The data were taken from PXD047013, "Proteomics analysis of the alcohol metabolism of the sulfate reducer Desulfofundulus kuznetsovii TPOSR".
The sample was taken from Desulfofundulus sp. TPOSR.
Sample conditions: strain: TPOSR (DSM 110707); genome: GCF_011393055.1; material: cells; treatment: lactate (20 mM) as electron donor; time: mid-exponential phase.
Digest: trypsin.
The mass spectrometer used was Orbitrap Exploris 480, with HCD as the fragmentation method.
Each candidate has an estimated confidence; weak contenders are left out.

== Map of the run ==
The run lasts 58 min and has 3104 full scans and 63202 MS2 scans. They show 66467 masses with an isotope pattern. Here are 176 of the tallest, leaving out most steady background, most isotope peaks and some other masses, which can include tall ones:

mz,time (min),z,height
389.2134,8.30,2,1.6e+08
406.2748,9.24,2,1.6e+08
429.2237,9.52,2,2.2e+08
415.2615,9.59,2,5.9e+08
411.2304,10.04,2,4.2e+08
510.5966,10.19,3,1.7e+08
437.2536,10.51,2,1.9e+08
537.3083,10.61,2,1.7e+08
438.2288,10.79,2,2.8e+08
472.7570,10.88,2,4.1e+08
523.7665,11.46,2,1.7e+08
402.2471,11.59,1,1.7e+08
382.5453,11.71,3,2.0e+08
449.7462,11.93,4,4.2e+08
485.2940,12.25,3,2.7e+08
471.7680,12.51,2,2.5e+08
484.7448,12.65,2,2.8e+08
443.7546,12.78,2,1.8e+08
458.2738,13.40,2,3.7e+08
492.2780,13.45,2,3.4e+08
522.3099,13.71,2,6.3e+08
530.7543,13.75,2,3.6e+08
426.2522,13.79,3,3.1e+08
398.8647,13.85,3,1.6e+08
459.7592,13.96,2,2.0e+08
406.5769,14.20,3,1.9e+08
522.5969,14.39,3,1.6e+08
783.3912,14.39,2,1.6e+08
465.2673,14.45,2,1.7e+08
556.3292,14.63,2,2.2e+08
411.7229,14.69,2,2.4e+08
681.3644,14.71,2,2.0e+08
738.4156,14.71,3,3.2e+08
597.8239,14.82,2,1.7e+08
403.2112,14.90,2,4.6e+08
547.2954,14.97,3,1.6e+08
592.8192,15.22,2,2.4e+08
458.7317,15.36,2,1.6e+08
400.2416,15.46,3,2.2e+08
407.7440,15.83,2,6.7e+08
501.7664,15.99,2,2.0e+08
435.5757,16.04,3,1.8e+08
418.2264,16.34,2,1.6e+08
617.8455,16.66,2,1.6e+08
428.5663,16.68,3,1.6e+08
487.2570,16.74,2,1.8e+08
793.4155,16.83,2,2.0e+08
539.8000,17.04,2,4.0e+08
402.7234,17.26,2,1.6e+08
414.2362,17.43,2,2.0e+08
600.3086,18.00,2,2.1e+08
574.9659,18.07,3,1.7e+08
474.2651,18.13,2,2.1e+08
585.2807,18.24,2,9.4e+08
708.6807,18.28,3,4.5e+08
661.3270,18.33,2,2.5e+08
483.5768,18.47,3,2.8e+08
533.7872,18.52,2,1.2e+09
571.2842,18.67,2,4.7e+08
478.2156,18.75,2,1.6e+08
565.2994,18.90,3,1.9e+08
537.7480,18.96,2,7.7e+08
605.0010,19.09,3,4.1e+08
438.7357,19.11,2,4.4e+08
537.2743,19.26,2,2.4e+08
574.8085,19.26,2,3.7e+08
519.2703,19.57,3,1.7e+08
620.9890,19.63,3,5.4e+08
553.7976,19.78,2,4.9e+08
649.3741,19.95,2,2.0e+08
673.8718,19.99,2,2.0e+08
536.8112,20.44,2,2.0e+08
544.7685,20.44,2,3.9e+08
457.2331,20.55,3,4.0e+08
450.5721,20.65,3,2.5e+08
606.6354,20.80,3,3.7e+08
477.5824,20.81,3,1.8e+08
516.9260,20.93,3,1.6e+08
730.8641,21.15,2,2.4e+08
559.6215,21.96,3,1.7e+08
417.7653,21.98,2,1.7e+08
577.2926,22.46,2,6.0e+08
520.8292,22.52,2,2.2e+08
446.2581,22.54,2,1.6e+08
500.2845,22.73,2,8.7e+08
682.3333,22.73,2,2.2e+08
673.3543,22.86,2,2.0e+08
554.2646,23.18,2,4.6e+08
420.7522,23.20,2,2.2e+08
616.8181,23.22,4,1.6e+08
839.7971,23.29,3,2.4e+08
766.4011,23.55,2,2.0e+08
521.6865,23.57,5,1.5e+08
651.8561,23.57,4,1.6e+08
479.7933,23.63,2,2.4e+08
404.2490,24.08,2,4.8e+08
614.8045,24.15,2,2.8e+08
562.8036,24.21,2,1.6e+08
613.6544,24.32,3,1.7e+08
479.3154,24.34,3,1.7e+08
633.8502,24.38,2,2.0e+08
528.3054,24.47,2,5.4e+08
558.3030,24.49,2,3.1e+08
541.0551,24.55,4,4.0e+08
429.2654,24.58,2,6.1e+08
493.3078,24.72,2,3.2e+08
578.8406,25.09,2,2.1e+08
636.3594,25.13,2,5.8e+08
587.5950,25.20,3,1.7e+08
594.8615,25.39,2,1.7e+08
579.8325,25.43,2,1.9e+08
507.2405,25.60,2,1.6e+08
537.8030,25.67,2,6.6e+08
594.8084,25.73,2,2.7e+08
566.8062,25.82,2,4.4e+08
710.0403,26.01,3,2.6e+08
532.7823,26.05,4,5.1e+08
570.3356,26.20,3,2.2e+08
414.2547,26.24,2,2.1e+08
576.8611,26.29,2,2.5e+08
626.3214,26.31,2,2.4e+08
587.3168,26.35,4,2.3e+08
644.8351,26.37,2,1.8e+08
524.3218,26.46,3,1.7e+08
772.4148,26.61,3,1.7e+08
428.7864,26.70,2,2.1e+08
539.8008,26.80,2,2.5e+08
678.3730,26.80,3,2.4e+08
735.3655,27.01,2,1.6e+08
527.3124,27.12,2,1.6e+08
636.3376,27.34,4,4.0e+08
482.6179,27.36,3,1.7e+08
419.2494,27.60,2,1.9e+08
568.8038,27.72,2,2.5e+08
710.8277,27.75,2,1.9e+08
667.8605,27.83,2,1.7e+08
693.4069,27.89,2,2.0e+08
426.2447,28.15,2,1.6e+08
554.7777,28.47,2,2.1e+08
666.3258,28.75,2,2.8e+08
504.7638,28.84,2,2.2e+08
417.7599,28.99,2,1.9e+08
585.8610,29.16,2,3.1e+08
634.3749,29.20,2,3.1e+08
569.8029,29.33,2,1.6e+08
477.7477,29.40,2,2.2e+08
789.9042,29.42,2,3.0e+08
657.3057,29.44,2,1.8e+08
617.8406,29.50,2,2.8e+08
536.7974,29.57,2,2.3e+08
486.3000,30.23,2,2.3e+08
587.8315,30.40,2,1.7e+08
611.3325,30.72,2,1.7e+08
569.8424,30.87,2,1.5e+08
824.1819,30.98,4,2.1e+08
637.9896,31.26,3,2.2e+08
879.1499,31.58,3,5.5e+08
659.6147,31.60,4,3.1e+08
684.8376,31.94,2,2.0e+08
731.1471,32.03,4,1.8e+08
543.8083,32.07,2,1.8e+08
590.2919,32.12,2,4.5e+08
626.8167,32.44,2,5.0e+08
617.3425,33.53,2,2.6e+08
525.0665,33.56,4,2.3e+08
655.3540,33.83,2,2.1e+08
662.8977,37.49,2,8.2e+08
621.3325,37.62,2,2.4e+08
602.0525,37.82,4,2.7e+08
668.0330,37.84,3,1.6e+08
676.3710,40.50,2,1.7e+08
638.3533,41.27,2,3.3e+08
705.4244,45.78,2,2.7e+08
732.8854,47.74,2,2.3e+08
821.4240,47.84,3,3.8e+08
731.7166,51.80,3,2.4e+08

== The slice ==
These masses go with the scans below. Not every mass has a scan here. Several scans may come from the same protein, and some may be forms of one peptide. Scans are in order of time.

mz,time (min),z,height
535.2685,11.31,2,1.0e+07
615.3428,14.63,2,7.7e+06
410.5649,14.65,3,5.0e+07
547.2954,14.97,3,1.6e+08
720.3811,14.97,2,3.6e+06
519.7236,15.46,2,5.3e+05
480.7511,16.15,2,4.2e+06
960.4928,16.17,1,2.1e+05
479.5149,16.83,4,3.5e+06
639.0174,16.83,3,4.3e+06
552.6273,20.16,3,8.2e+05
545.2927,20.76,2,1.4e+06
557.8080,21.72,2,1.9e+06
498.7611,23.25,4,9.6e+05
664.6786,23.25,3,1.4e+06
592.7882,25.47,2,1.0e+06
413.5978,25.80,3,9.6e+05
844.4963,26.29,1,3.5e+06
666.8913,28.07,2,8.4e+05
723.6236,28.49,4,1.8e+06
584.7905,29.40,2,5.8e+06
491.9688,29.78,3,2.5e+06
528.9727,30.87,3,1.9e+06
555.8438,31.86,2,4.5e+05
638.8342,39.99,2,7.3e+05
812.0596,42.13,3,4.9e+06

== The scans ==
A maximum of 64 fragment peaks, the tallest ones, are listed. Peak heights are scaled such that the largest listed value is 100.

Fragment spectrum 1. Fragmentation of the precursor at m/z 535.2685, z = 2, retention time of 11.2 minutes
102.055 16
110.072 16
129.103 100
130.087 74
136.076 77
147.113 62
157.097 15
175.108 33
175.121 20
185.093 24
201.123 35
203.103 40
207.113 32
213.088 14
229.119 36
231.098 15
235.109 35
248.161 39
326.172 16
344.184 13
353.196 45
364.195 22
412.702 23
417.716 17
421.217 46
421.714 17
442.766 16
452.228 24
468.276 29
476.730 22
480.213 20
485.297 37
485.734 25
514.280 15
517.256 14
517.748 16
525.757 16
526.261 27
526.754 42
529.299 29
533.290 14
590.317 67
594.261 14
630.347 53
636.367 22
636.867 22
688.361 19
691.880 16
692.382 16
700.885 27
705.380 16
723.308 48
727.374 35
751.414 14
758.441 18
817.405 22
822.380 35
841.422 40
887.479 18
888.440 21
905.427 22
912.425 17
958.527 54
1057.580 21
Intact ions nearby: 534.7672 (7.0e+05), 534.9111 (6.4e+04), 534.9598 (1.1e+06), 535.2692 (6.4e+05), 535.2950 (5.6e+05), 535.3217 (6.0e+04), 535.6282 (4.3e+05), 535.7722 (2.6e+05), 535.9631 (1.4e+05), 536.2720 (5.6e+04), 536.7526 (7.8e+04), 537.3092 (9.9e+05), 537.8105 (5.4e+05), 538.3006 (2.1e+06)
Peak labels:
147.113,y1
248.161,y2
533.290,y5
590.317,y6
727.374,y7
364.195,y7^2
841.422,y8
421.217,y8^2
485.734,y9^2
229.119,b2
480.213,b4
594.261,b6
723.308,b7
822.380,b8
129.103,y1-H2O
130.087,y1-NH3
412.702,y8-NH3^2
476.730,y9-H2O^2
905.427,b9-H2O
201.123,a2
452.228,a4
526.261,precursor-H2O^2
526.754,precursor-NH3^2
102.055,E immonium
110.072,H immonium
Peptide: VENHGGEVTK
How sure: 99%
From: Small ribosomal subunit protein bS6 (rpsF, A0A1M6D3X8, Desulfofundulus thermosubterraneus)

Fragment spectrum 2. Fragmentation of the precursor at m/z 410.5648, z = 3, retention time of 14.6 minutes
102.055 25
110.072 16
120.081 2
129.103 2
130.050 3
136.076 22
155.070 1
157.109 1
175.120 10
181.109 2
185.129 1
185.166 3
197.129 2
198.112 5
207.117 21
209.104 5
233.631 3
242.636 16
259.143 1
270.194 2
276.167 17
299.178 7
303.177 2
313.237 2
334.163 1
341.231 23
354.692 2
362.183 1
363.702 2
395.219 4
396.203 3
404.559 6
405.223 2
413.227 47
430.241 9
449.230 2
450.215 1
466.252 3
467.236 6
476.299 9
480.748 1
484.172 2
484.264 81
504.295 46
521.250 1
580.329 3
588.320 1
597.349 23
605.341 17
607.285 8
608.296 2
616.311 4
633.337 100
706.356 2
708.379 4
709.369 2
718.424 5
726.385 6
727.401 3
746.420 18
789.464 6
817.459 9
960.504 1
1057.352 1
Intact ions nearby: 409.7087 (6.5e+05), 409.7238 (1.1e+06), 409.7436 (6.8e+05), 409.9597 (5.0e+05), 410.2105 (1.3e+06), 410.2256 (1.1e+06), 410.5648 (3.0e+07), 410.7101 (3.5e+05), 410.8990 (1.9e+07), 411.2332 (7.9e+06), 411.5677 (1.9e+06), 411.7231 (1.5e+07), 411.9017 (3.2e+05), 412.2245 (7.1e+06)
Peak labels:
175.120,y1
276.167,y2
413.227,y3
207.117,y3^2
484.264,y4
242.636,y4^2
597.349,y5
299.178,y5^2
726.385,y6
363.702,y6^2
480.748,y8^2
270.194,b2
341.231,b3
504.295,b4
633.337,b5
746.420,b6
817.459,b7
157.109,y1-H2O
259.143,y2-NH3
395.219,y3-H2O
396.203,y3-NH3
198.112,y3-H2O^2
466.252,y4-H2O
467.236,y4-NH3
233.631,y4-H2O^2
708.379,y6-H2O
709.369,y6-NH3
354.692,y6-H2O^2
616.311,b5-NH3
313.237,a3
476.299,a4
605.341,a5
718.424,a6
789.464,a7
404.559,precursor-H2O^3
181.109,internal-AH-CO
185.129,internal-LA
209.104,internal-AH
102.055,E immonium
110.072,H immonium
136.076,Y immonium
Peptide: RLAYEIAHTR
How sure: 99%
From: Small ribosomal subunit protein bS6 (rpsF, A0A1M6D3X8, Desulfofundulus thermosubterraneus)

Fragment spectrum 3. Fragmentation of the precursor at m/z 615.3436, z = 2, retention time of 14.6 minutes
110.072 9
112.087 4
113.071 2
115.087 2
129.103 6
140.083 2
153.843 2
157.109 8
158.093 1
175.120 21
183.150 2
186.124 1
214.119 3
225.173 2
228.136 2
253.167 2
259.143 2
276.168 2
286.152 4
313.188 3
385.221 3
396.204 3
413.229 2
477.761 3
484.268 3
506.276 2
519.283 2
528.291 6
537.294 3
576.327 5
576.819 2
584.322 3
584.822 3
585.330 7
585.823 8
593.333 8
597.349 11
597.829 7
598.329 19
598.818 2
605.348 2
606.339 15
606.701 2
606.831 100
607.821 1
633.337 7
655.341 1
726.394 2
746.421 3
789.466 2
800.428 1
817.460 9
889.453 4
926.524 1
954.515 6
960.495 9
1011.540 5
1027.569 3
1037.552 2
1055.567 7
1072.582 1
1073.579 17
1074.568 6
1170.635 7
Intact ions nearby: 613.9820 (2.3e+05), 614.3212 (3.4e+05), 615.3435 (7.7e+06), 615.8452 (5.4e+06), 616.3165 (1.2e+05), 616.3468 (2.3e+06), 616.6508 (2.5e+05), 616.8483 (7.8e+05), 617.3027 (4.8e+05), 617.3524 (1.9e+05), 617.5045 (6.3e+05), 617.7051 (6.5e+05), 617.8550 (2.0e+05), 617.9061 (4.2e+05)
The same neutral mass as scan 2, in a different charge state and at about the same time. Recurring here: scan 2's b6, b7, y1, y2, y3, y4, y5 and y6.
Peak labels:
175.120,y1
276.168,y2
413.229,y3
484.268,y4
597.349,y5
726.394,y6
889.453,y7
960.495,y8
1073.579,y9
537.294,y9^2
633.337,b5
746.421,b6
817.460,b7
954.515,b8
477.761,b8^2
1055.567,b9
528.291,b9^2
157.109,y1-H2O
158.093,y1-NH3
259.143,y2-NH3
396.204,y3-NH3
253.167,b2-NH3
800.428,b7-NH3
1037.552,b9-H2O
519.283,b9-H2O^2
789.466,a7
926.524,a8
1027.569,a9
606.339,precursor-H2O^2
606.831,precursor-NH3^2
110.072,H immonium
112.087,R-NH3 immonium
Peptide: RLAYEIAHTR
How sure: 99%
From: Small ribosomal subunit protein bS6 (rpsF, A0A1M6D3X8, Desulfofundulus thermosubterraneus)

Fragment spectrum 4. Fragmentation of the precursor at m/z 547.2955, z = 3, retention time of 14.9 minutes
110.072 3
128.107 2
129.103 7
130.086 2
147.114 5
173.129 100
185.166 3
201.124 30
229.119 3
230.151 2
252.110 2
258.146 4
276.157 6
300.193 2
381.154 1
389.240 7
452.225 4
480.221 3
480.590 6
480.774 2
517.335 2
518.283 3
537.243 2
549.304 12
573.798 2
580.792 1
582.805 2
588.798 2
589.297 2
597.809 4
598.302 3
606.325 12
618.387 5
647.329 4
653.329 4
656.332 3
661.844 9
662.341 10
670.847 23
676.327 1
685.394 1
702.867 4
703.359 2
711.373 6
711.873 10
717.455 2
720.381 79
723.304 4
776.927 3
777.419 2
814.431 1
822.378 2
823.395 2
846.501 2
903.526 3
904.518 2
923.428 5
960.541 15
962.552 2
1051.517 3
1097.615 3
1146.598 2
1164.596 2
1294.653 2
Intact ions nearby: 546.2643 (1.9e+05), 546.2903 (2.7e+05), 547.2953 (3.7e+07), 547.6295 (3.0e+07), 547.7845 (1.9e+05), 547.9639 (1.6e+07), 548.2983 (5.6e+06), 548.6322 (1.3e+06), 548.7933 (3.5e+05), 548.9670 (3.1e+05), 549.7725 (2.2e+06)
Peak labels:
147.114,y1
276.157,y2
389.240,y3
517.335,y4
618.387,y5
717.455,y6
846.501,y7
903.526,y8
960.541,y9
480.774,y9^2
549.304,y10^2
606.325,y11^2
670.847,y12^2
720.381,y13^2
480.590,y13^3
776.927,y14^2
518.283,y14^3
201.124,b2
300.193,b3
923.428,b9
129.103,y1-H2O
130.086,y1-NH3
258.146,y2-H2O
597.809,y11-NH3^2
661.844,y12-H2O^2
711.373,y13-H2O^2
711.873,y13-NH3^2
173.129,a2
229.119,internal-VE
230.151,internal-TK
252.110,internal-NH
381.154,internal-ENH
480.221,internal-VENH
110.072,H immonium
662.341,y12-H2O^2 isotope
Peptide: SLVENHGGEVTKLEK
How sure: 99%
From: Small ribosomal subunit protein bS6 (rpsF, A0A1M6D3X8, Desulfofundulus thermosubterraneus)

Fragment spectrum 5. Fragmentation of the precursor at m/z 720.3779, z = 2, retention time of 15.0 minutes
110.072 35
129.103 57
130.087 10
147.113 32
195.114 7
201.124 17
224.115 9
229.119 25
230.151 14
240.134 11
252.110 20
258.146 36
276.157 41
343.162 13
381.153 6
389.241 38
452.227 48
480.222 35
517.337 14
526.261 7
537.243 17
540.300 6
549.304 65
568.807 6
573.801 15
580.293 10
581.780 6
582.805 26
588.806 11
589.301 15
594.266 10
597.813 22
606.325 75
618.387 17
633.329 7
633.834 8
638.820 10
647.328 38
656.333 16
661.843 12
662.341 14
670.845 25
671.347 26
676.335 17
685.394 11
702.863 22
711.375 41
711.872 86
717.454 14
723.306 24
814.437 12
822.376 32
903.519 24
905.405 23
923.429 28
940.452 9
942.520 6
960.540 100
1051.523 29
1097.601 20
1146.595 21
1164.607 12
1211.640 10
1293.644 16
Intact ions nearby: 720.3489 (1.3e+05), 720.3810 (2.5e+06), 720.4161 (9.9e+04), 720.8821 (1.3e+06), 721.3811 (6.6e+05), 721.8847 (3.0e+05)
Compared with scan 4, the neutral mass is about 200.12 Da lighter. The two peak together, so the shorter may have broken off the longer in the ion source. Recurring here: scan 4's y4, y5, y6, y8, y9, y10^2, y11^2 and y12^2. Shifted by that mass: that scan's b9 to 723.306 (b7 here).
Peak labels:
147.113,y1
276.157,y2
389.241,y3
517.337,y4
618.387,y5
717.454,y6
903.519,y8
960.540,y9
1097.601,y10
549.304,y10^2
1211.640,y11
606.325,y11^2
670.845,y12^2
229.119,b2
343.162,b3
480.222,b4
537.243,b5
594.266,b6
723.306,b7
822.376,b8
923.429,b9
1051.523,b10
526.261,b10^2
1164.607,b11
582.805,b11^2
1293.644,b12
647.328,b12^2
129.103,y1-H2O
130.087,y1-NH3
258.146,y2-H2O
540.300,y10-H2O^2
597.813,y11-NH3^2
661.843,y12-H2O^2
1146.595,b11-H2O
573.801,b11-H2O^2
638.820,b12-NH3^2
201.124,a2
452.227,a4
711.375,precursor-H2O^2
711.872,precursor-NH3^2
224.115,internal-NH-CO
230.151,internal-TK
252.110,internal-NH
381.153,internal-ENH
110.072,H immonium
662.341,y12-H2O^2 isotope
671.347,y12^2 isotope
Peptide: VENHGGEVTKLEK
How sure: 90%
From: Small ribosomal subunit protein bS6 (rpsF, A0A1M6D3X8, Desulfofundulus thermosubterraneus)

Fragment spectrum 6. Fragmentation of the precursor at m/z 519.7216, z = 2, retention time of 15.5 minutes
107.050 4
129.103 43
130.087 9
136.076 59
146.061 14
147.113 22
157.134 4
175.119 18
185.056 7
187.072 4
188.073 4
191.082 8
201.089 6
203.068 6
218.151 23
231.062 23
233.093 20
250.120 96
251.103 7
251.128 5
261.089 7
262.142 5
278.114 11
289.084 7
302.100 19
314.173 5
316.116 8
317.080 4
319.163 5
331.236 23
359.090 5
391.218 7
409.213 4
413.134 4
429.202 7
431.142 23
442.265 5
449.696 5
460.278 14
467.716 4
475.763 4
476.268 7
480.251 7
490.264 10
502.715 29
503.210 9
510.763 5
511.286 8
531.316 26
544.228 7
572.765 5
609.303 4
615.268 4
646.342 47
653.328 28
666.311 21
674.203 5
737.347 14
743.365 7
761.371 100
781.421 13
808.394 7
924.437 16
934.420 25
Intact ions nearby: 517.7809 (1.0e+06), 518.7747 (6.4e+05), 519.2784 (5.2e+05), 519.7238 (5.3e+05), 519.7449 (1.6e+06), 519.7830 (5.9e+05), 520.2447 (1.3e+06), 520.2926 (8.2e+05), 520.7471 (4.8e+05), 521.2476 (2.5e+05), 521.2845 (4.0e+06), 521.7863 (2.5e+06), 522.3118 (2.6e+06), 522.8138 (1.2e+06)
Peak labels:
147.113,y1
262.142,y2
409.213,y3
480.251,y4
666.311,y6
737.347,y7
808.394,y8
231.062,b2
302.100,b3
129.103,y1-H2O
130.087,y1-NH3
203.068,a2
Peptide: DDAAGEAFDK
How sure: 90%
From: tRNA N6-adenosine threonylcarbamoyltransferase (tsaD, A0A6N7ILW0, Desulfofundulus thermobenzoicus)
Apparently also in the isolation window: NYDDAELAK (2+, m/z 519.74): y2 218.151, b2 278.114, y3 331.236, y4 460.278, y5 531.316, y6 646.342, y7 761.371, y8 924.437

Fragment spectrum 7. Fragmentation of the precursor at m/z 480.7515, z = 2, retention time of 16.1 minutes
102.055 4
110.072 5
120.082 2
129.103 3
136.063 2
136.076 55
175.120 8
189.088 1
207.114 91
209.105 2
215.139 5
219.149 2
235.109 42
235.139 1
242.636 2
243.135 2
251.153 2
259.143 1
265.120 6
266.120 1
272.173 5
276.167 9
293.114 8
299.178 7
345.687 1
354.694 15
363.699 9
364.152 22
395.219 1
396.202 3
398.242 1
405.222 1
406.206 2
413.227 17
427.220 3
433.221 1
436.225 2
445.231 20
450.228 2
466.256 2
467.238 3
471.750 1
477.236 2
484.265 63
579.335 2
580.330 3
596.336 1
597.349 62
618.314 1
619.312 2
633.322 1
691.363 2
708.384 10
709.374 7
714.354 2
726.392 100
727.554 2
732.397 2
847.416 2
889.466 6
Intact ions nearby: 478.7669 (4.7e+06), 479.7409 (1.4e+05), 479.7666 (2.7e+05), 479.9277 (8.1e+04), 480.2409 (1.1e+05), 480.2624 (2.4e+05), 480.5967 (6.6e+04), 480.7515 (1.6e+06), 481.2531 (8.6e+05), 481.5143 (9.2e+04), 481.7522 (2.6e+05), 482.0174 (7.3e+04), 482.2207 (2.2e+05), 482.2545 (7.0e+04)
Relative to scan 2, this peptide measures about 269.18 Da lighter. The peaks in common include that scan's y2, y3, y4, y4^2, y5, y5^2, y6 and y6^2. Moved by the same mass: that scan's b4 to 235.109 (b2 here), b5 to 364.152 (b3 here), b6 to 477.236 (b4 here).
Peak labels:
175.120,y1
276.167,y2
413.227,y3
484.265,y4
242.636,y4^2
597.349,y5
299.178,y5^2
726.392,y6
363.699,y6^2
445.231,y7^2
235.109,b2
364.152,b3
477.236,b4
259.143,y2-NH3
395.219,y3-H2O
396.202,y3-NH3
466.256,y4-H2O
467.238,y4-NH3
579.335,y5-H2O
708.384,y6-H2O
354.694,y6-H2O^2
436.225,y7-H2O^2
207.114,a2
471.750,precursor-H2O^2
209.105,internal-AH
215.139,internal-EI-CO
243.135,internal-EI
265.120,internal-YE-CO
293.114,internal-YE
102.055,E immonium
110.072,H immonium
136.076,Y immonium
Peptide: AYEIAHTR
How sure: 99%
From: Small ribosomal subunit protein bS6 (rpsF, A0A1M6D3X8, Desulfofundulus thermosubterraneus)

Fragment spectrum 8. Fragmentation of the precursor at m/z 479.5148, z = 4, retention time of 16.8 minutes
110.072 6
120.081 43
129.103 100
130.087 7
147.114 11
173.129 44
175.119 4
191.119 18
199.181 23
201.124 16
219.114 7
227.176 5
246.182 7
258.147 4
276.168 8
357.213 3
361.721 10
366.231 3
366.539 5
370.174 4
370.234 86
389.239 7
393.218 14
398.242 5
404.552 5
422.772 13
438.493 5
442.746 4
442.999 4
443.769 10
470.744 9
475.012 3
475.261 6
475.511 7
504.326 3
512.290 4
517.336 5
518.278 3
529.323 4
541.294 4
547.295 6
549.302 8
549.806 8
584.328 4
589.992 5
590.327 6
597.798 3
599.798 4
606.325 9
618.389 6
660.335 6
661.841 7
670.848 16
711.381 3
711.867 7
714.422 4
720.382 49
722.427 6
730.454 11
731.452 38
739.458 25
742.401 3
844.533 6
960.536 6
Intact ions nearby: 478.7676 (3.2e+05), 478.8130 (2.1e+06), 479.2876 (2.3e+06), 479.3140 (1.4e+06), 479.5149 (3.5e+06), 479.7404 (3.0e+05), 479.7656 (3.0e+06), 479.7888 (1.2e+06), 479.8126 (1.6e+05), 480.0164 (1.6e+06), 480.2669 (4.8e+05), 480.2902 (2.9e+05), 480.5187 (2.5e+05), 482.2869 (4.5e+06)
Compared with scan 4, the neutral mass is about 275.17 Da heavier. Shared peaks include scan 4's y4, y5, y9, y10^2, y11^2, y12^2, y13^2 and y14^3.
Peak labels:
147.114,y1
389.239,y3
517.336,y4
618.389,y5
960.536,y9
549.302,y10^2
366.539,y10^3
606.325,y11^2
404.552,y11^3
670.848,y12^2
720.382,y13^2
518.278,y14^3
589.992,y16^3
442.746,y16^4
276.168,b2
599.798,b11^2
547.295,b15^3
129.103,y1-H2O
130.087,y1-NH3
258.147,y2-H2O
661.841,y12-H2O^2
711.381,y13-H2O^2
711.867,y13-NH3^2
475.012,precursor-H2O^4
475.261,precursor-NH3^4
110.072,H immonium
120.081,F immonium
442.999,y16^4 isotope
475.511,precursor-NH3^4 isotope
549.806,y10^2 isotope
590.327,y16^3 isotope
Peptide: FKSLVENHGGEVTKLEK
How sure: 99%
From: Small ribosomal subunit protein bS6 (rpsF, A0A1M6D3X8, Desulfofundulus thermosubterraneus)

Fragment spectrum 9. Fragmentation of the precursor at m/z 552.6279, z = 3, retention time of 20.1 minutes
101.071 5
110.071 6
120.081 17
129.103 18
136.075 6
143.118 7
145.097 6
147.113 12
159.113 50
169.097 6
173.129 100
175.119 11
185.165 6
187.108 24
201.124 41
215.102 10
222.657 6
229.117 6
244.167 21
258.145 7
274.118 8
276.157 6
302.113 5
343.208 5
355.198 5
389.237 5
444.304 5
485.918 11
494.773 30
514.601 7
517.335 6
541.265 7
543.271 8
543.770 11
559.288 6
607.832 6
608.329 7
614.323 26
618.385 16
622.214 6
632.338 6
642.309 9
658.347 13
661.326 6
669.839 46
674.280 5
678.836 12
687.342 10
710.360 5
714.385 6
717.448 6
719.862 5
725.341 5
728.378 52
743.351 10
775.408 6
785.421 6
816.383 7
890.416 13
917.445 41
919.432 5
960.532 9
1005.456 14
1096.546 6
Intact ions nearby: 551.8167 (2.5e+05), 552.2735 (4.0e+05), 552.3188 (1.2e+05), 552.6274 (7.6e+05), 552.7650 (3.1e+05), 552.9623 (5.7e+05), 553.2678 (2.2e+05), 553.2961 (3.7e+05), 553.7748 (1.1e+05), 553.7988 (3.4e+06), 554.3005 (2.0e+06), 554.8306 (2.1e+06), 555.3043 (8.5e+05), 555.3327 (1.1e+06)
Relative to scan 4, the neutral mass is about 16.00 Da heavier. Shared peaks include scan 4's b2, y1, y2, y3, y4, y5, y6 and y9. Moved by the same mass, divided by the ion's charge: that scan's y11^2 to 614.323, y12^2 to 678.836, y13^2 to 728.378, y13^3 to 485.918.
Peak labels:
147.113,y1
276.157,y2
389.237,y3
517.335,y4
618.385,y5
717.448,y6
960.532,y9
614.323,y11^2
678.836,y12^2
728.378,y13^2
485.918,y13^3
201.124,b2
543.271,b5
129.103,y1-H2O
258.145,y2-H2O
1096.546,y10-NH3
669.839,y12-H2O^2
719.862,y13-NH3^2
173.129,a2
229.117,internal-VE
110.071,H immonium
Peptide: SLVENH[Oxidation]GGEVTKLEK
How sure: 85%
From: Small ribosomal subunit protein bS6 (rpsF, A0A1M6D3X8, Desulfofundulus thermosubterraneus)

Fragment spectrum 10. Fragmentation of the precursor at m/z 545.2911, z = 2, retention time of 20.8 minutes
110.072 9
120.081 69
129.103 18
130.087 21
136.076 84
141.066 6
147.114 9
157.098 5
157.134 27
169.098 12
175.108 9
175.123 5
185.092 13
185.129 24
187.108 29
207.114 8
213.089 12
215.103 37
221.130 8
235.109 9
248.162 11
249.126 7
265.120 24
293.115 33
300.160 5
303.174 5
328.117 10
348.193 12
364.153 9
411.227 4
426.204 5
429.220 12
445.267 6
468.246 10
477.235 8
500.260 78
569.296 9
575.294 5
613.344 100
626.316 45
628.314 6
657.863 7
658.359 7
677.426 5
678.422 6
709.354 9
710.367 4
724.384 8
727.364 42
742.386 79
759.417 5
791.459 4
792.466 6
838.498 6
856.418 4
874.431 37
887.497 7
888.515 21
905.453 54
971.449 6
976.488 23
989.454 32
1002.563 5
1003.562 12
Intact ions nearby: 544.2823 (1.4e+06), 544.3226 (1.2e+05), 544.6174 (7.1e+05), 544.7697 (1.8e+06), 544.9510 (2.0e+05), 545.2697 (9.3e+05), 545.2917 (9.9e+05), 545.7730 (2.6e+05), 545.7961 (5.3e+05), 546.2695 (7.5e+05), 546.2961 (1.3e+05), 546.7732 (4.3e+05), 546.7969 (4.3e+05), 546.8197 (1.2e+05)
Peak labels:
429.220,y3
500.260,y4
613.344,y5
742.386,y6
905.453,y7
976.488,y8
185.129,b2
348.193,b3
477.235,b4
157.134,a2
207.114,internal-AY-CO
235.109,internal-AY
265.120,internal-YE-CO
293.115,internal-YE
364.153,internal-AYE
110.072,H immonium
136.076,Y immonium
Peptide: LAYEIAH[Oxidation]TR
How sure: 75%
From: Small ribosomal subunit protein bS6 (rpsF, A0A1M6D3X8, Desulfofundulus thermosubterraneus), if the peptide is right

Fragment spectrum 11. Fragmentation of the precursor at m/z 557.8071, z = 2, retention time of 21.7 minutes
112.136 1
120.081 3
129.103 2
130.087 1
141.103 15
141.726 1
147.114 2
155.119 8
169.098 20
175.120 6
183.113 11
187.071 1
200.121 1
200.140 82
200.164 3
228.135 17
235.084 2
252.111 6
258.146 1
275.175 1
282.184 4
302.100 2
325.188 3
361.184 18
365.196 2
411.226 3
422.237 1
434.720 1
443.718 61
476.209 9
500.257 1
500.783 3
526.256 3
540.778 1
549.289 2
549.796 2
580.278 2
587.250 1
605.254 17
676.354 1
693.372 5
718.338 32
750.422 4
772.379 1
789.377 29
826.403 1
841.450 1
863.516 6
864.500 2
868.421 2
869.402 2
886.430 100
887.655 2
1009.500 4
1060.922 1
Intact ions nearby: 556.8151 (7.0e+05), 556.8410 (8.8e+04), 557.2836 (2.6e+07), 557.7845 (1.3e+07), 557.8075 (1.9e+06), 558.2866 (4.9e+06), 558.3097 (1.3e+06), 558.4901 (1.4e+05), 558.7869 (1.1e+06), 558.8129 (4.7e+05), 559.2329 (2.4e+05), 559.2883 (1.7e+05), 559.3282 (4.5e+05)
Peak labels:
147.114,y1
275.175,y2
422.237,y3
325.188,y5^2
750.422,y6
863.516,y7
500.783,y8^2
252.111,b2
365.196,b3
580.278,b5
693.372,b6
129.103,y1-H2O
130.087,y1-NH3
258.146,y2-NH3
235.084,b2-NH3
676.354,b6-NH3
549.289,precursor-NH3^2
120.081,F immonium
549.796,precursor-NH3^2 isotope
Peptide: NHLTNIFQK
How sure: 90%
From: Regulatory protein, luxR family (SAMN02745219_00123, A0A1M6AES6, Desulfofundulus thermosubterraneus)

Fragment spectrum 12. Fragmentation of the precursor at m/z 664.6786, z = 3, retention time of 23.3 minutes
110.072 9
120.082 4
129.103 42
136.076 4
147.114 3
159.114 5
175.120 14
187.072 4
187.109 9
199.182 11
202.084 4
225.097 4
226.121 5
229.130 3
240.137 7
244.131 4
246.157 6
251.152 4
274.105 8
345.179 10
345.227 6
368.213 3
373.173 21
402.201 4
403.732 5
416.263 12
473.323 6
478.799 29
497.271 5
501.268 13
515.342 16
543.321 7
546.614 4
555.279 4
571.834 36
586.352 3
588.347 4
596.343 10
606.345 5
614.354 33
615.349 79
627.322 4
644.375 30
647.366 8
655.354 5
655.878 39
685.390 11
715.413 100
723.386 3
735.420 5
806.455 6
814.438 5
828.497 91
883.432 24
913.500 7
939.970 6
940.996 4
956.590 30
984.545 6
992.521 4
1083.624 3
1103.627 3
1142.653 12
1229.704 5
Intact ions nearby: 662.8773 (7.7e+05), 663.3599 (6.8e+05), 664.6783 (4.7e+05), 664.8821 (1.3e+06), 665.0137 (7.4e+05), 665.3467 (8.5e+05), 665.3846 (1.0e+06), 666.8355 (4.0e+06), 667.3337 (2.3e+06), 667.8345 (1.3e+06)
Peak labels:
175.120,y1
246.157,y2
345.227,y3
473.323,y4
588.347,y5
735.420,y6
368.213,y6^2
806.455,y7
403.732,y7^2
992.521,y9
883.432,y17^2
939.970,y18^2
229.130,y2-NH3
199.182,a2
120.082,F immonium
Peptide: LLGSTRDDAAGEAFDKVAR
How sure: 90%
From: tRNA N6-adenosine threonylcarbamoyltransferase (tsaD, A0A6N7ILW0, Desulfofundulus thermobenzoicus)

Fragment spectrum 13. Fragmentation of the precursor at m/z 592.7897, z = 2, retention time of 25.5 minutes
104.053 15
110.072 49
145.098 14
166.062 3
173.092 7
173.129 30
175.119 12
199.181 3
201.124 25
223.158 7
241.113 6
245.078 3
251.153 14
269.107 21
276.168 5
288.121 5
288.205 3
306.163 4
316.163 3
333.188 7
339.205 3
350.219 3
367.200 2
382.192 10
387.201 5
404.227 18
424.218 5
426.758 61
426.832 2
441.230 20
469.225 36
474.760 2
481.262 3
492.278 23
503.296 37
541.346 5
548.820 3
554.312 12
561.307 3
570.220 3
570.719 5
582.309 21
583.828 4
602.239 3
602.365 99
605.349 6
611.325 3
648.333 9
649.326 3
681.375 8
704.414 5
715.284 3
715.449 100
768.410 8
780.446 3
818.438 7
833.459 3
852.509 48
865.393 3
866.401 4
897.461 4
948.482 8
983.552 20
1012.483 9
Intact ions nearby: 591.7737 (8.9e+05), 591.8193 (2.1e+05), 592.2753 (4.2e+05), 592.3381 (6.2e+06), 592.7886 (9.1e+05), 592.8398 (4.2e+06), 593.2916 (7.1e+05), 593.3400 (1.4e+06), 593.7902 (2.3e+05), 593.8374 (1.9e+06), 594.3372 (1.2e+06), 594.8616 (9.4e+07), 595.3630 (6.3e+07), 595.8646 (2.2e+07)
Peak labels:
175.119,y1
288.205,y2
605.349,y5
768.410,y6
897.461,y7
1012.483,y8
173.092,b2
288.121,b3
541.346,y5-CH4SO
704.414,y6-CH4SO
833.459,y7-CH4SO
948.482,y8-CH4SO
145.098,a2
104.053,M immonium
Peptide: TADEYGM[Oxidation]LLR
How sure: 90%
From: Type III pantothenate kinase (coaX, A0A1M6JX74, Desulfofundulus thermosubterraneus)
Apparently also in the isolation window: SLMHLVVAGTR (2+, m/z 592.34): b2 201.124, y2 276.168, y3 333.188, y4 404.227, b4 469.225, y5 503.296, b5 582.309, y6 602.365, y7 715.449, b7 780.446, y8 852.509, y9 983.552

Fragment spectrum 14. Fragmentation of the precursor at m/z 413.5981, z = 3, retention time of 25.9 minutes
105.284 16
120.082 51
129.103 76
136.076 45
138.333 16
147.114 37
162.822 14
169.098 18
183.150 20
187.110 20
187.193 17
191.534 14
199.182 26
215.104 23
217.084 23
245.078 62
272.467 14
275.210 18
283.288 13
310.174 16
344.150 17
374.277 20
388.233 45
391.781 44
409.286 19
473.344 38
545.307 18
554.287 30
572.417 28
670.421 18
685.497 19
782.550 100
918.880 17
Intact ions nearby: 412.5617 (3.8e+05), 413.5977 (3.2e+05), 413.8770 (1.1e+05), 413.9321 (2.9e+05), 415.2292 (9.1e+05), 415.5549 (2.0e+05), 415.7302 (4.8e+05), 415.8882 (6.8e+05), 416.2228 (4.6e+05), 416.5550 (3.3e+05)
Peak labels:
147.114,y1
275.210,y2
374.277,y3
473.344,y4
572.417,y5
685.497,y6
782.550,y7
391.781,y7^2
215.104,b2
344.150,b3
554.287,b5
129.103,y1-H2O
187.110,a2
217.084,internal-DE-CO
245.078,internal-DE
409.286,internal-PLVV
Peptide: VDELPLVVVKK
How sure: 99%
From: Transcriptional repressor NrdR (nrdR, A0A6N7ITB4, Desulfofundulus thermobenzoicus)

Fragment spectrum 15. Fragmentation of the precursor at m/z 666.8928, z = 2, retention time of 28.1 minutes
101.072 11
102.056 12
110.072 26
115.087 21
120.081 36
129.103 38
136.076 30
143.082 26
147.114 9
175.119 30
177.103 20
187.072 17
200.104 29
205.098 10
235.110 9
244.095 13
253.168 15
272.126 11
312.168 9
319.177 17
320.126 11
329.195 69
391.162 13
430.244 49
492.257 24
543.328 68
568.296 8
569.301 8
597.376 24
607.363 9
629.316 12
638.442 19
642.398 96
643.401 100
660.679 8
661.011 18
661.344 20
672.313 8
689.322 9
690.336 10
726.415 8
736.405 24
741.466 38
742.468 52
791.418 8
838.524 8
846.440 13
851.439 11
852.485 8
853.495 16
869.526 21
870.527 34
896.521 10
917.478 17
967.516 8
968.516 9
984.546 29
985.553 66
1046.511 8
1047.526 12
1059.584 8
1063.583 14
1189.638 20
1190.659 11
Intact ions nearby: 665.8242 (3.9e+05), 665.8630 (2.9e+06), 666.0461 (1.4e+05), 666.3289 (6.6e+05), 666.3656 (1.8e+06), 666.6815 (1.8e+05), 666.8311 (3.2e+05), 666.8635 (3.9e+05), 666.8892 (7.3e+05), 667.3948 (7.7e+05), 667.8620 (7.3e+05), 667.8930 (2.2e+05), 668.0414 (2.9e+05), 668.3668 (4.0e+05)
Peak labels:
175.119,y1
607.363,y5
736.405,y6
851.439,y7
1063.583,y9
597.376,b5
726.415,b6
896.521,b8
1059.584,b9
253.168,b2-NH3
102.056,E immonium
136.076,Y immonium
Peptide: LRVLDEVAYVR
How sure: 90%
From: a variant or close relative of Transcriptional repressor NrdR (nrdR, A0A6N7ITB4, Desulfofundulus thermobenzoicus)
Apparently also in the isolation window: AAGFDQVVLTPGR (2+, m/z 665.86): b2 143.082, b3 200.104, y3 329.195, y4 430.244, y5 543.328, y6 642.398, y7 741.466, y8 869.526, y9 984.546

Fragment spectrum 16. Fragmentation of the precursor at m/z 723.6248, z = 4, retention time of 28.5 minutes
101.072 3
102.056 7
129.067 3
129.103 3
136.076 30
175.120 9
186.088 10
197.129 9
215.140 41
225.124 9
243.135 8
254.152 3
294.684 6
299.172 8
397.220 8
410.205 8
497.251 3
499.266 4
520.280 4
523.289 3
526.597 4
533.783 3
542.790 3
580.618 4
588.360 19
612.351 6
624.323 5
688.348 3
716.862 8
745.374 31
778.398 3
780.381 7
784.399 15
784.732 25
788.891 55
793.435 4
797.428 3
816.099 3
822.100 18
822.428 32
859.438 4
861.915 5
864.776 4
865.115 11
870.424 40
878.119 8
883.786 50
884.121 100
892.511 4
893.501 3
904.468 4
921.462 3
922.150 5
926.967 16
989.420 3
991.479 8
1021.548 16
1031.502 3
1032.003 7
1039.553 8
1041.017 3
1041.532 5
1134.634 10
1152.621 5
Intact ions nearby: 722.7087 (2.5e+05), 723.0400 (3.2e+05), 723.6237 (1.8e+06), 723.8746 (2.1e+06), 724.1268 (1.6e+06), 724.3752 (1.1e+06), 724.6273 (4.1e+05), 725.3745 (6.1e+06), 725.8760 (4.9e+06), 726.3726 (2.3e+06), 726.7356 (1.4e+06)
Peak labels:
175.120,y1
588.360,y5
294.684,y5^2
542.790,y9^2
624.323,y10^2
688.348,y11^2
716.862,y12^2
745.374,y13^2
497.251,y13^3
788.891,y14^2
870.424,y15^2
580.618,y15^3
926.967,y16^2
991.479,y17^2
1041.017,y18^2
784.399,y20^3
822.100,y21^3
864.776,y22^3
883.786,y23^3
243.135,b2
1039.553,b9
520.280,b9^2
904.468,b16^2
533.783,y9-H2O^2
780.381,y14-NH3^2
861.915,y15-NH3^2
1032.003,y18-H2O^2
225.124,b2-H2O
410.205,b4-H2O
523.289,b5-H2O
793.435,b7-H2O
397.220,b7-H2O^2
892.511,b8-H2O
1021.548,b9-H2O
1134.634,b10-H2O
102.056,a1
215.140,a2
186.088,internal-GQ
299.172,internal-LGQ
499.266,internal-NRVE
101.072,Q immonium
136.076,Y immonium
784.732,y20^3 isotope
822.428,y21^3 isotope
865.115,y22^3 isotope
884.121,y23^3 isotope
Peptide: ELGQLNRVEIYSGGQYMHLDGVTRR
How sure: 75%

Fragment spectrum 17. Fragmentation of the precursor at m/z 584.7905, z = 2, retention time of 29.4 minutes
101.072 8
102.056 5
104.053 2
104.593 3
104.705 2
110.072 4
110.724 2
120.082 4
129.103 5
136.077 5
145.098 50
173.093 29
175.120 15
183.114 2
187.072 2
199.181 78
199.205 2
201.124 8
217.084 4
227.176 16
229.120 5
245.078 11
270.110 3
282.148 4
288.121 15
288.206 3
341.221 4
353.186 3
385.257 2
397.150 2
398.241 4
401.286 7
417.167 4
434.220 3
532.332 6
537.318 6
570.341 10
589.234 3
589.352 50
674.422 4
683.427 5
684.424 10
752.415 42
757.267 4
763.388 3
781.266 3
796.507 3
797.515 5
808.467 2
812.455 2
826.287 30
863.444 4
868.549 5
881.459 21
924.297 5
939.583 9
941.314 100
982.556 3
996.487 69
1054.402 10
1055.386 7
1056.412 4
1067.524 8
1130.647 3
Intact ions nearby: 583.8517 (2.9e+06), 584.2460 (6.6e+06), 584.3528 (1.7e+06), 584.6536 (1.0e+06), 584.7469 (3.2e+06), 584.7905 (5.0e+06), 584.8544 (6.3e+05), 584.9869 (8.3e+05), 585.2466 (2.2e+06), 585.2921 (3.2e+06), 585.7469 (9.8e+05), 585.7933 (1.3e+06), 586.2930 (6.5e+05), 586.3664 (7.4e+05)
Against scan 13, the neutral mass is about 16.00 Da lighter. Recurring here: that scan's b2, b3, y1 and y2. Moved by the same mass: scan 13's y5 to 589.352, y6 to 752.415, y7 to 881.459, y8 to 996.487.
Peak labels:
175.120,y1
288.206,y2
401.286,y3
532.332,y4
589.352,y5
752.415,y6
881.459,y7
996.487,y8
1067.524,y9
173.093,b2
288.121,b3
417.167,b4
863.444,y7-H2O
270.110,b3-H2O
145.098,a2
187.072,internal-AD
217.084,internal-DE-CO
245.078,internal-DE
102.056,E immonium
104.053,M immonium
136.077,Y immonium
Peptide: TADEYGMLLR
How sure: 99%
From: Type III pantothenate kinase (coaX, A0A1M6JX74, Desulfofundulus thermosubterraneus)
Apparently also in the isolation window: LLDSGHFAVTAEIGPPK (3+, m/z 584.65): b2 227.176, y3 341.221, y4 398.241, y8 812.455, y10 982.556

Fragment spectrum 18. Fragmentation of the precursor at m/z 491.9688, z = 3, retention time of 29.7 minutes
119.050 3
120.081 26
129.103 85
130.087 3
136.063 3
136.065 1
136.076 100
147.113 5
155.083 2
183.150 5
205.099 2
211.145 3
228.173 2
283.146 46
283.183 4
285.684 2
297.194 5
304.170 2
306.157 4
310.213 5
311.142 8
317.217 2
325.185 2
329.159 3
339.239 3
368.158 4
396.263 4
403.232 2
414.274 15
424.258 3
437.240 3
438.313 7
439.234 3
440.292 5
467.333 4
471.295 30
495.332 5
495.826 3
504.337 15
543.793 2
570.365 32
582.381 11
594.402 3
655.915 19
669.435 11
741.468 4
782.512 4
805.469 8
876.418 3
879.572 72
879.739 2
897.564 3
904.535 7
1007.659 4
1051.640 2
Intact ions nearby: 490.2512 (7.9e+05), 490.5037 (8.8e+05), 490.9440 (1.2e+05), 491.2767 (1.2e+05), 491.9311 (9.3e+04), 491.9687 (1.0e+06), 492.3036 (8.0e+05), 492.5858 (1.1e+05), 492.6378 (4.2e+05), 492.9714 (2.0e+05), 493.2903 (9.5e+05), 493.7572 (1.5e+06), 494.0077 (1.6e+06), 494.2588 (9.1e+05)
Peak labels:
147.113,y1
317.217,y3
414.274,y4
471.295,y5
570.365,y6
285.684,y6^2
669.435,y7
782.512,y8
879.572,y9
440.292,y9^2
1007.659,y10
504.337,y10^2
582.381,y12^2
655.915,y13^2
311.142,b2
368.158,b3
805.469,b7
403.232,b7^2
904.535,b8
129.103,y1-H2O
130.087,y1-NH3
396.263,y4-H2O
495.826,y10-NH3^2
283.146,a2
155.083,internal-GP
183.150,internal-PL-CO
205.099,internal-FG
211.145,internal-PL
228.173,internal-VK
310.213,internal-PLV
339.239,internal-KPL
438.313,internal-VKPL
120.081,F immonium
136.076,Y immonium
Peptide: YFGVKPLVVGPGIK
How sure: 99%
From: Type III pantothenate kinase (coaX, A0A1M6JX74, Desulfofundulus thermosubterraneus)

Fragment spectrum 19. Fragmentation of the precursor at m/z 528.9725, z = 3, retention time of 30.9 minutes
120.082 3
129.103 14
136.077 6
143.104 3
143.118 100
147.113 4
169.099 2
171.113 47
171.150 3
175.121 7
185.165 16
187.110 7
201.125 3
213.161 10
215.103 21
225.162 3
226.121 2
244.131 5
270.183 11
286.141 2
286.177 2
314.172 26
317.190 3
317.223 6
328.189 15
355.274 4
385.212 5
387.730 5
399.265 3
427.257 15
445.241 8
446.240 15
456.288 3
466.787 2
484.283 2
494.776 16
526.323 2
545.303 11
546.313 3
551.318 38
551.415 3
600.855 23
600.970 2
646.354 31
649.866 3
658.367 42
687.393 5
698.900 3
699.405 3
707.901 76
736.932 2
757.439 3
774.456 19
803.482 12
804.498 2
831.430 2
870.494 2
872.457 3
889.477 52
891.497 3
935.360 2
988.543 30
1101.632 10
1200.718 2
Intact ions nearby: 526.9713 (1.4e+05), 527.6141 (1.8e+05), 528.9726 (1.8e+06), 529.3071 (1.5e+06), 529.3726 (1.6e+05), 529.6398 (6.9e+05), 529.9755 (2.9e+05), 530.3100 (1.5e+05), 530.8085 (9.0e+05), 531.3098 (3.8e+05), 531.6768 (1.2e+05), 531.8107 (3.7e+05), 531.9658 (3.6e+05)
Peak labels:
175.121,y1
317.190,y3
446.240,y4
988.543,y9
494.776,y9^2
1101.632,y10
551.318,y10^2
1200.718,y11
600.855,y11^2
658.367,y12^2
707.901,y13^2
757.439,y14^2
171.113,b2
270.183,b3
385.212,b4
484.283,b5
649.866,y12-NH3^2
698.900,y13-H2O^2
143.118,a2
185.165,internal-VL-CO
187.110,internal-VD-CO
213.161,internal-VL
215.103,internal-VD
314.172,internal-VVD
328.189,internal-DVL
427.257,internal-VDVL
699.405,y13-H2O^2 isotope
Peptide: AVVDVLT[Formyl]AKTLEAAR
How sure: 45%
Other contenders: AVVDVLTAKT[Formyl]LEAAR (prob. 40%)
The site of the modification is ambiguous.
From: tRNA N6-adenosine threonylcarbamoyltransferase (tsaD, A0A6N7ILW0, Desulfofundulus thermobenzoicus)

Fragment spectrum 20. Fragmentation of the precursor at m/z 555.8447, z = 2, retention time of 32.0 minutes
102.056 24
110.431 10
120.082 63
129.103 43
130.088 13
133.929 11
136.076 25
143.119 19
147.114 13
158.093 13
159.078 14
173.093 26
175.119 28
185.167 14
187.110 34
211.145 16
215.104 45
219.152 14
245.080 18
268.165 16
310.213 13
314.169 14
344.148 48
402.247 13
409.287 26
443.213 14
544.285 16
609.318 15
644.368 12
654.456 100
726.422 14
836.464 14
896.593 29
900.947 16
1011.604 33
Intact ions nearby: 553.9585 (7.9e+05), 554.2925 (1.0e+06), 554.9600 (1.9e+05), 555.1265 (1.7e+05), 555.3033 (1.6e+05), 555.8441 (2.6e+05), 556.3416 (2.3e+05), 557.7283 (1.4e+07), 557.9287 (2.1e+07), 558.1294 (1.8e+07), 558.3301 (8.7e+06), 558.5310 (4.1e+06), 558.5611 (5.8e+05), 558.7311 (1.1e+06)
Relative to scan 14, this peptide measures about 128.10 Da lighter. Recurring here: that scan's b2, b3 and y1. Moved by the same mass: that scan's y7 to 654.456 (y6 here).
Peak labels:
147.114,y1
654.456,y6
896.593,y8
1011.604,y9
215.104,b2
344.148,b3
129.103,y1-H2O
130.088,y1-NH3
187.110,a2
310.213,internal-PLV
102.056,E immonium
Peptide: VDELPLVVVK
How sure: 99%
From: Transcriptional repressor NrdR (nrdR, A0A6N7ITB4, Desulfofundulus thermobenzoicus)

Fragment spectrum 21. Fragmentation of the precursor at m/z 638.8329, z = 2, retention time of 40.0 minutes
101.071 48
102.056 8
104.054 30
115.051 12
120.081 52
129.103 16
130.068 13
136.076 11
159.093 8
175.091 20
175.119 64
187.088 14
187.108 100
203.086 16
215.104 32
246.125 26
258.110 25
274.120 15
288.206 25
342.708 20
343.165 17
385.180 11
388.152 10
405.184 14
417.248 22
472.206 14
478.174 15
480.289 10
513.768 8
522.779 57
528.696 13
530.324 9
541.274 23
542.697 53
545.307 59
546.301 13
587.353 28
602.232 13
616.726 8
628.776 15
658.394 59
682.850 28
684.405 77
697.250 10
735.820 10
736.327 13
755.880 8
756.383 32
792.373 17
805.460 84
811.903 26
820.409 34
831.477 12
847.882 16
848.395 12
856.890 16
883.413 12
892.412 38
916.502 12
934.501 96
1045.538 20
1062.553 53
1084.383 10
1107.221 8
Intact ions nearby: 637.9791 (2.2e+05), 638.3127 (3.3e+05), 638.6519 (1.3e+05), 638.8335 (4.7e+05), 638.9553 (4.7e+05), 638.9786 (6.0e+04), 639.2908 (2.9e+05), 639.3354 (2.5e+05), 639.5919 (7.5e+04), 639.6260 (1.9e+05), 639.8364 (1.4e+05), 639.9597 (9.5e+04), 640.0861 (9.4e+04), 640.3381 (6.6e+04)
Peak labels:
545.307,y4
658.394,y5
805.460,y6
934.501,y7
1062.553,y8
215.104,b2
343.165,b3
472.206,b4
916.502,y7-H2O
1045.538,y8-NH3
522.779,y8-H2O^2
187.108,a2
101.071,Q immonium
102.056,E immonium
120.081,F immonium
Peptide: DVQEFLREIQ
How sure: 98%
From: Transcriptional repressor NrdR (nrdR, A0A6N7ITB4, Desulfofundulus thermobenzoicus)

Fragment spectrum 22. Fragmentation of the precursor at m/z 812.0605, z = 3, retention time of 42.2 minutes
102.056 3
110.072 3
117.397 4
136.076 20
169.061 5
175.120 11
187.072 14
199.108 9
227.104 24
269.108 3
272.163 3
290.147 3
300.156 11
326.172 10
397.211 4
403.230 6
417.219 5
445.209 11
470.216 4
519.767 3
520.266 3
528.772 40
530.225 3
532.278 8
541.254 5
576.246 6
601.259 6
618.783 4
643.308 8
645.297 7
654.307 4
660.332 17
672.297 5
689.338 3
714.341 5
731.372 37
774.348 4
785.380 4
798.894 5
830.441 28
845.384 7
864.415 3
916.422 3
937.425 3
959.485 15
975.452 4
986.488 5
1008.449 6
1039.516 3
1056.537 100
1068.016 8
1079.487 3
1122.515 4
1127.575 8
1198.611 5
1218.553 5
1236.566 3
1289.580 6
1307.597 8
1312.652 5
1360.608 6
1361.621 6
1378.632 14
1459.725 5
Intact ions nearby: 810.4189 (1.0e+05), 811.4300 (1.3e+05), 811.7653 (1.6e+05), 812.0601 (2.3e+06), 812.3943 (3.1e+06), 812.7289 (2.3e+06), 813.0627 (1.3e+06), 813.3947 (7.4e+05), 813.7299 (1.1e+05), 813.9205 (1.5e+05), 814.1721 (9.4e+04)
Peak labels:
175.120,y1
290.147,y2
403.230,y3
532.278,y4
660.332,y5
731.372,y6
830.441,y7
959.485,y8
1056.537,y9
528.772,y9^2
1127.575,y10
1198.611,y11
1312.652,y12
1459.725,y13
798.894,y14^2
864.415,y15^2
986.488,y17^2
1068.016,y18^2
187.072,b2
300.156,b3
975.452,b8
1122.515,b9
1236.566,b10
618.783,b10^2
1307.597,b11
654.307,b11^2
1378.632,b12
643.308,y5-NH3
714.341,y6-NH3
1039.516,y9-NH3
519.767,y9-H2O^2
169.061,b2-H2O
445.209,b4-H2O
576.246,b5-H2O
689.338,b6-H2O
1218.553,b10-H2O
1289.580,b11-H2O
645.297,b11-H2O^2
102.056,a1
272.163,a3
199.108,internal-PE-CO
227.104,internal-PE
269.108,internal-MH
326.172,internal-PEV
397.211,internal-APEV
470.216,internal-HFNA
110.072,H immonium
136.076,Y immonium
520.266,y9-H2O^2 isotope
Peptide: EGLYMIMHFNAAPEVAQELDR
How sure: 99%
From: Small ribosomal subunit protein bS6 (rpsF, A0A1M6D3X8, Desulfofundulus thermosubterraneus)

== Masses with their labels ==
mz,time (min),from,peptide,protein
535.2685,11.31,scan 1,VENHGGEVTK,rpsF
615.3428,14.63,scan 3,RLAYEIAHTR,rpsF
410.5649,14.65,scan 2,RLAYEIAHTR,rpsF
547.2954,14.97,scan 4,SLVENHGGEVTKLEK,rpsF
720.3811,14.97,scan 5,VENHGGEVTKLEK,rpsF
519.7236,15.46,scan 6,DDAAGEAFDK,tsaD
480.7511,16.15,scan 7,AYEIAHTR,rpsF
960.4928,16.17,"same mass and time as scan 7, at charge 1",AYEIAHTR,rpsF
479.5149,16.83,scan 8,FKSLVENHGGEVTKLEK,rpsF
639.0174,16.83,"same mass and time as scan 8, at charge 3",FKSLVENHGGEVTKLEK,rpsF
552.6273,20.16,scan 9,SLVENH[Oxidation]GGEVTKLEK,rpsF
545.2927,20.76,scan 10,LAYEIAH[Oxidation]TR (uncertain),"rpsF, if the peptide is right"
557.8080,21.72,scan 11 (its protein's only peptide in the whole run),NHLTNIFQK,"Regulatory protein, luxR family (A0A1M6AES6) (rests on one peptide)"
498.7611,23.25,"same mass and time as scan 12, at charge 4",LLGSTRDDAAGEAFDKVAR,tsaD
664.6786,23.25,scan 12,LLGSTRDDAAGEAFDKVAR,tsaD
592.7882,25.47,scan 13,TADEYGM[Oxidation]LLR,coaX
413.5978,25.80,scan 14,VDELPLVVVKK,nrdR
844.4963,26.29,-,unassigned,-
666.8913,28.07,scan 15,LRVLDEVAYVR,a variant or close relative of nrdR
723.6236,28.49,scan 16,ELGQLNRVEIYSGGQYMHLDGVTRR (uncertain),-
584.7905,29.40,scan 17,TADEYGMLLR,coaX
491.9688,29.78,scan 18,YFGVKPLVVGPGIK,coaX
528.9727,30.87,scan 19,AVVDVLT[Formyl]AKTLEAAR (site uncertain),tsaD
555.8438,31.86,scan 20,VDELPLVVVK,nrdR
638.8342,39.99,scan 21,DVQEFLREIQ,nrdR
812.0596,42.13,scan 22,EGLYMIMHFNAAPEVAQELDR,rpsF

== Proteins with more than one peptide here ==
- Scans 1, 2, 3, 4, 5, 7, 8, 9 and 22: 7 peptides of Small ribosomal subunit protein bS6 (rpsF, A0A1M6D3X8, Desulfofundulus thermosubterraneus). These scans cover residues 26-42 and 47-77 of its 95 residues. Scan 10 may belong here too.
- Scans 6, 12 and 19: 3 peptides of tRNA N6-adenosine threonylcarbamoyltransferase (tsaD, A0A6N7ILW0, Desulfofundulus thermobenzoicus). These scans cover residues 155-173 and 246-260 of its 338 residues.
- Scans 13, 17 and 18: 2 peptides of Type III pantothenate kinase (coaX, A0A1M6JX74, Desulfofundulus thermosubterraneus). These scans cover residues 35-44 and 80-93 of its 258 residues.
- Scans 14, 15, 20 and 21: 4 peptides of Transcriptional repressor NrdR (nrdR, A0A6N7ITB4, Desulfofundulus thermobenzoicus) or of its close relatives.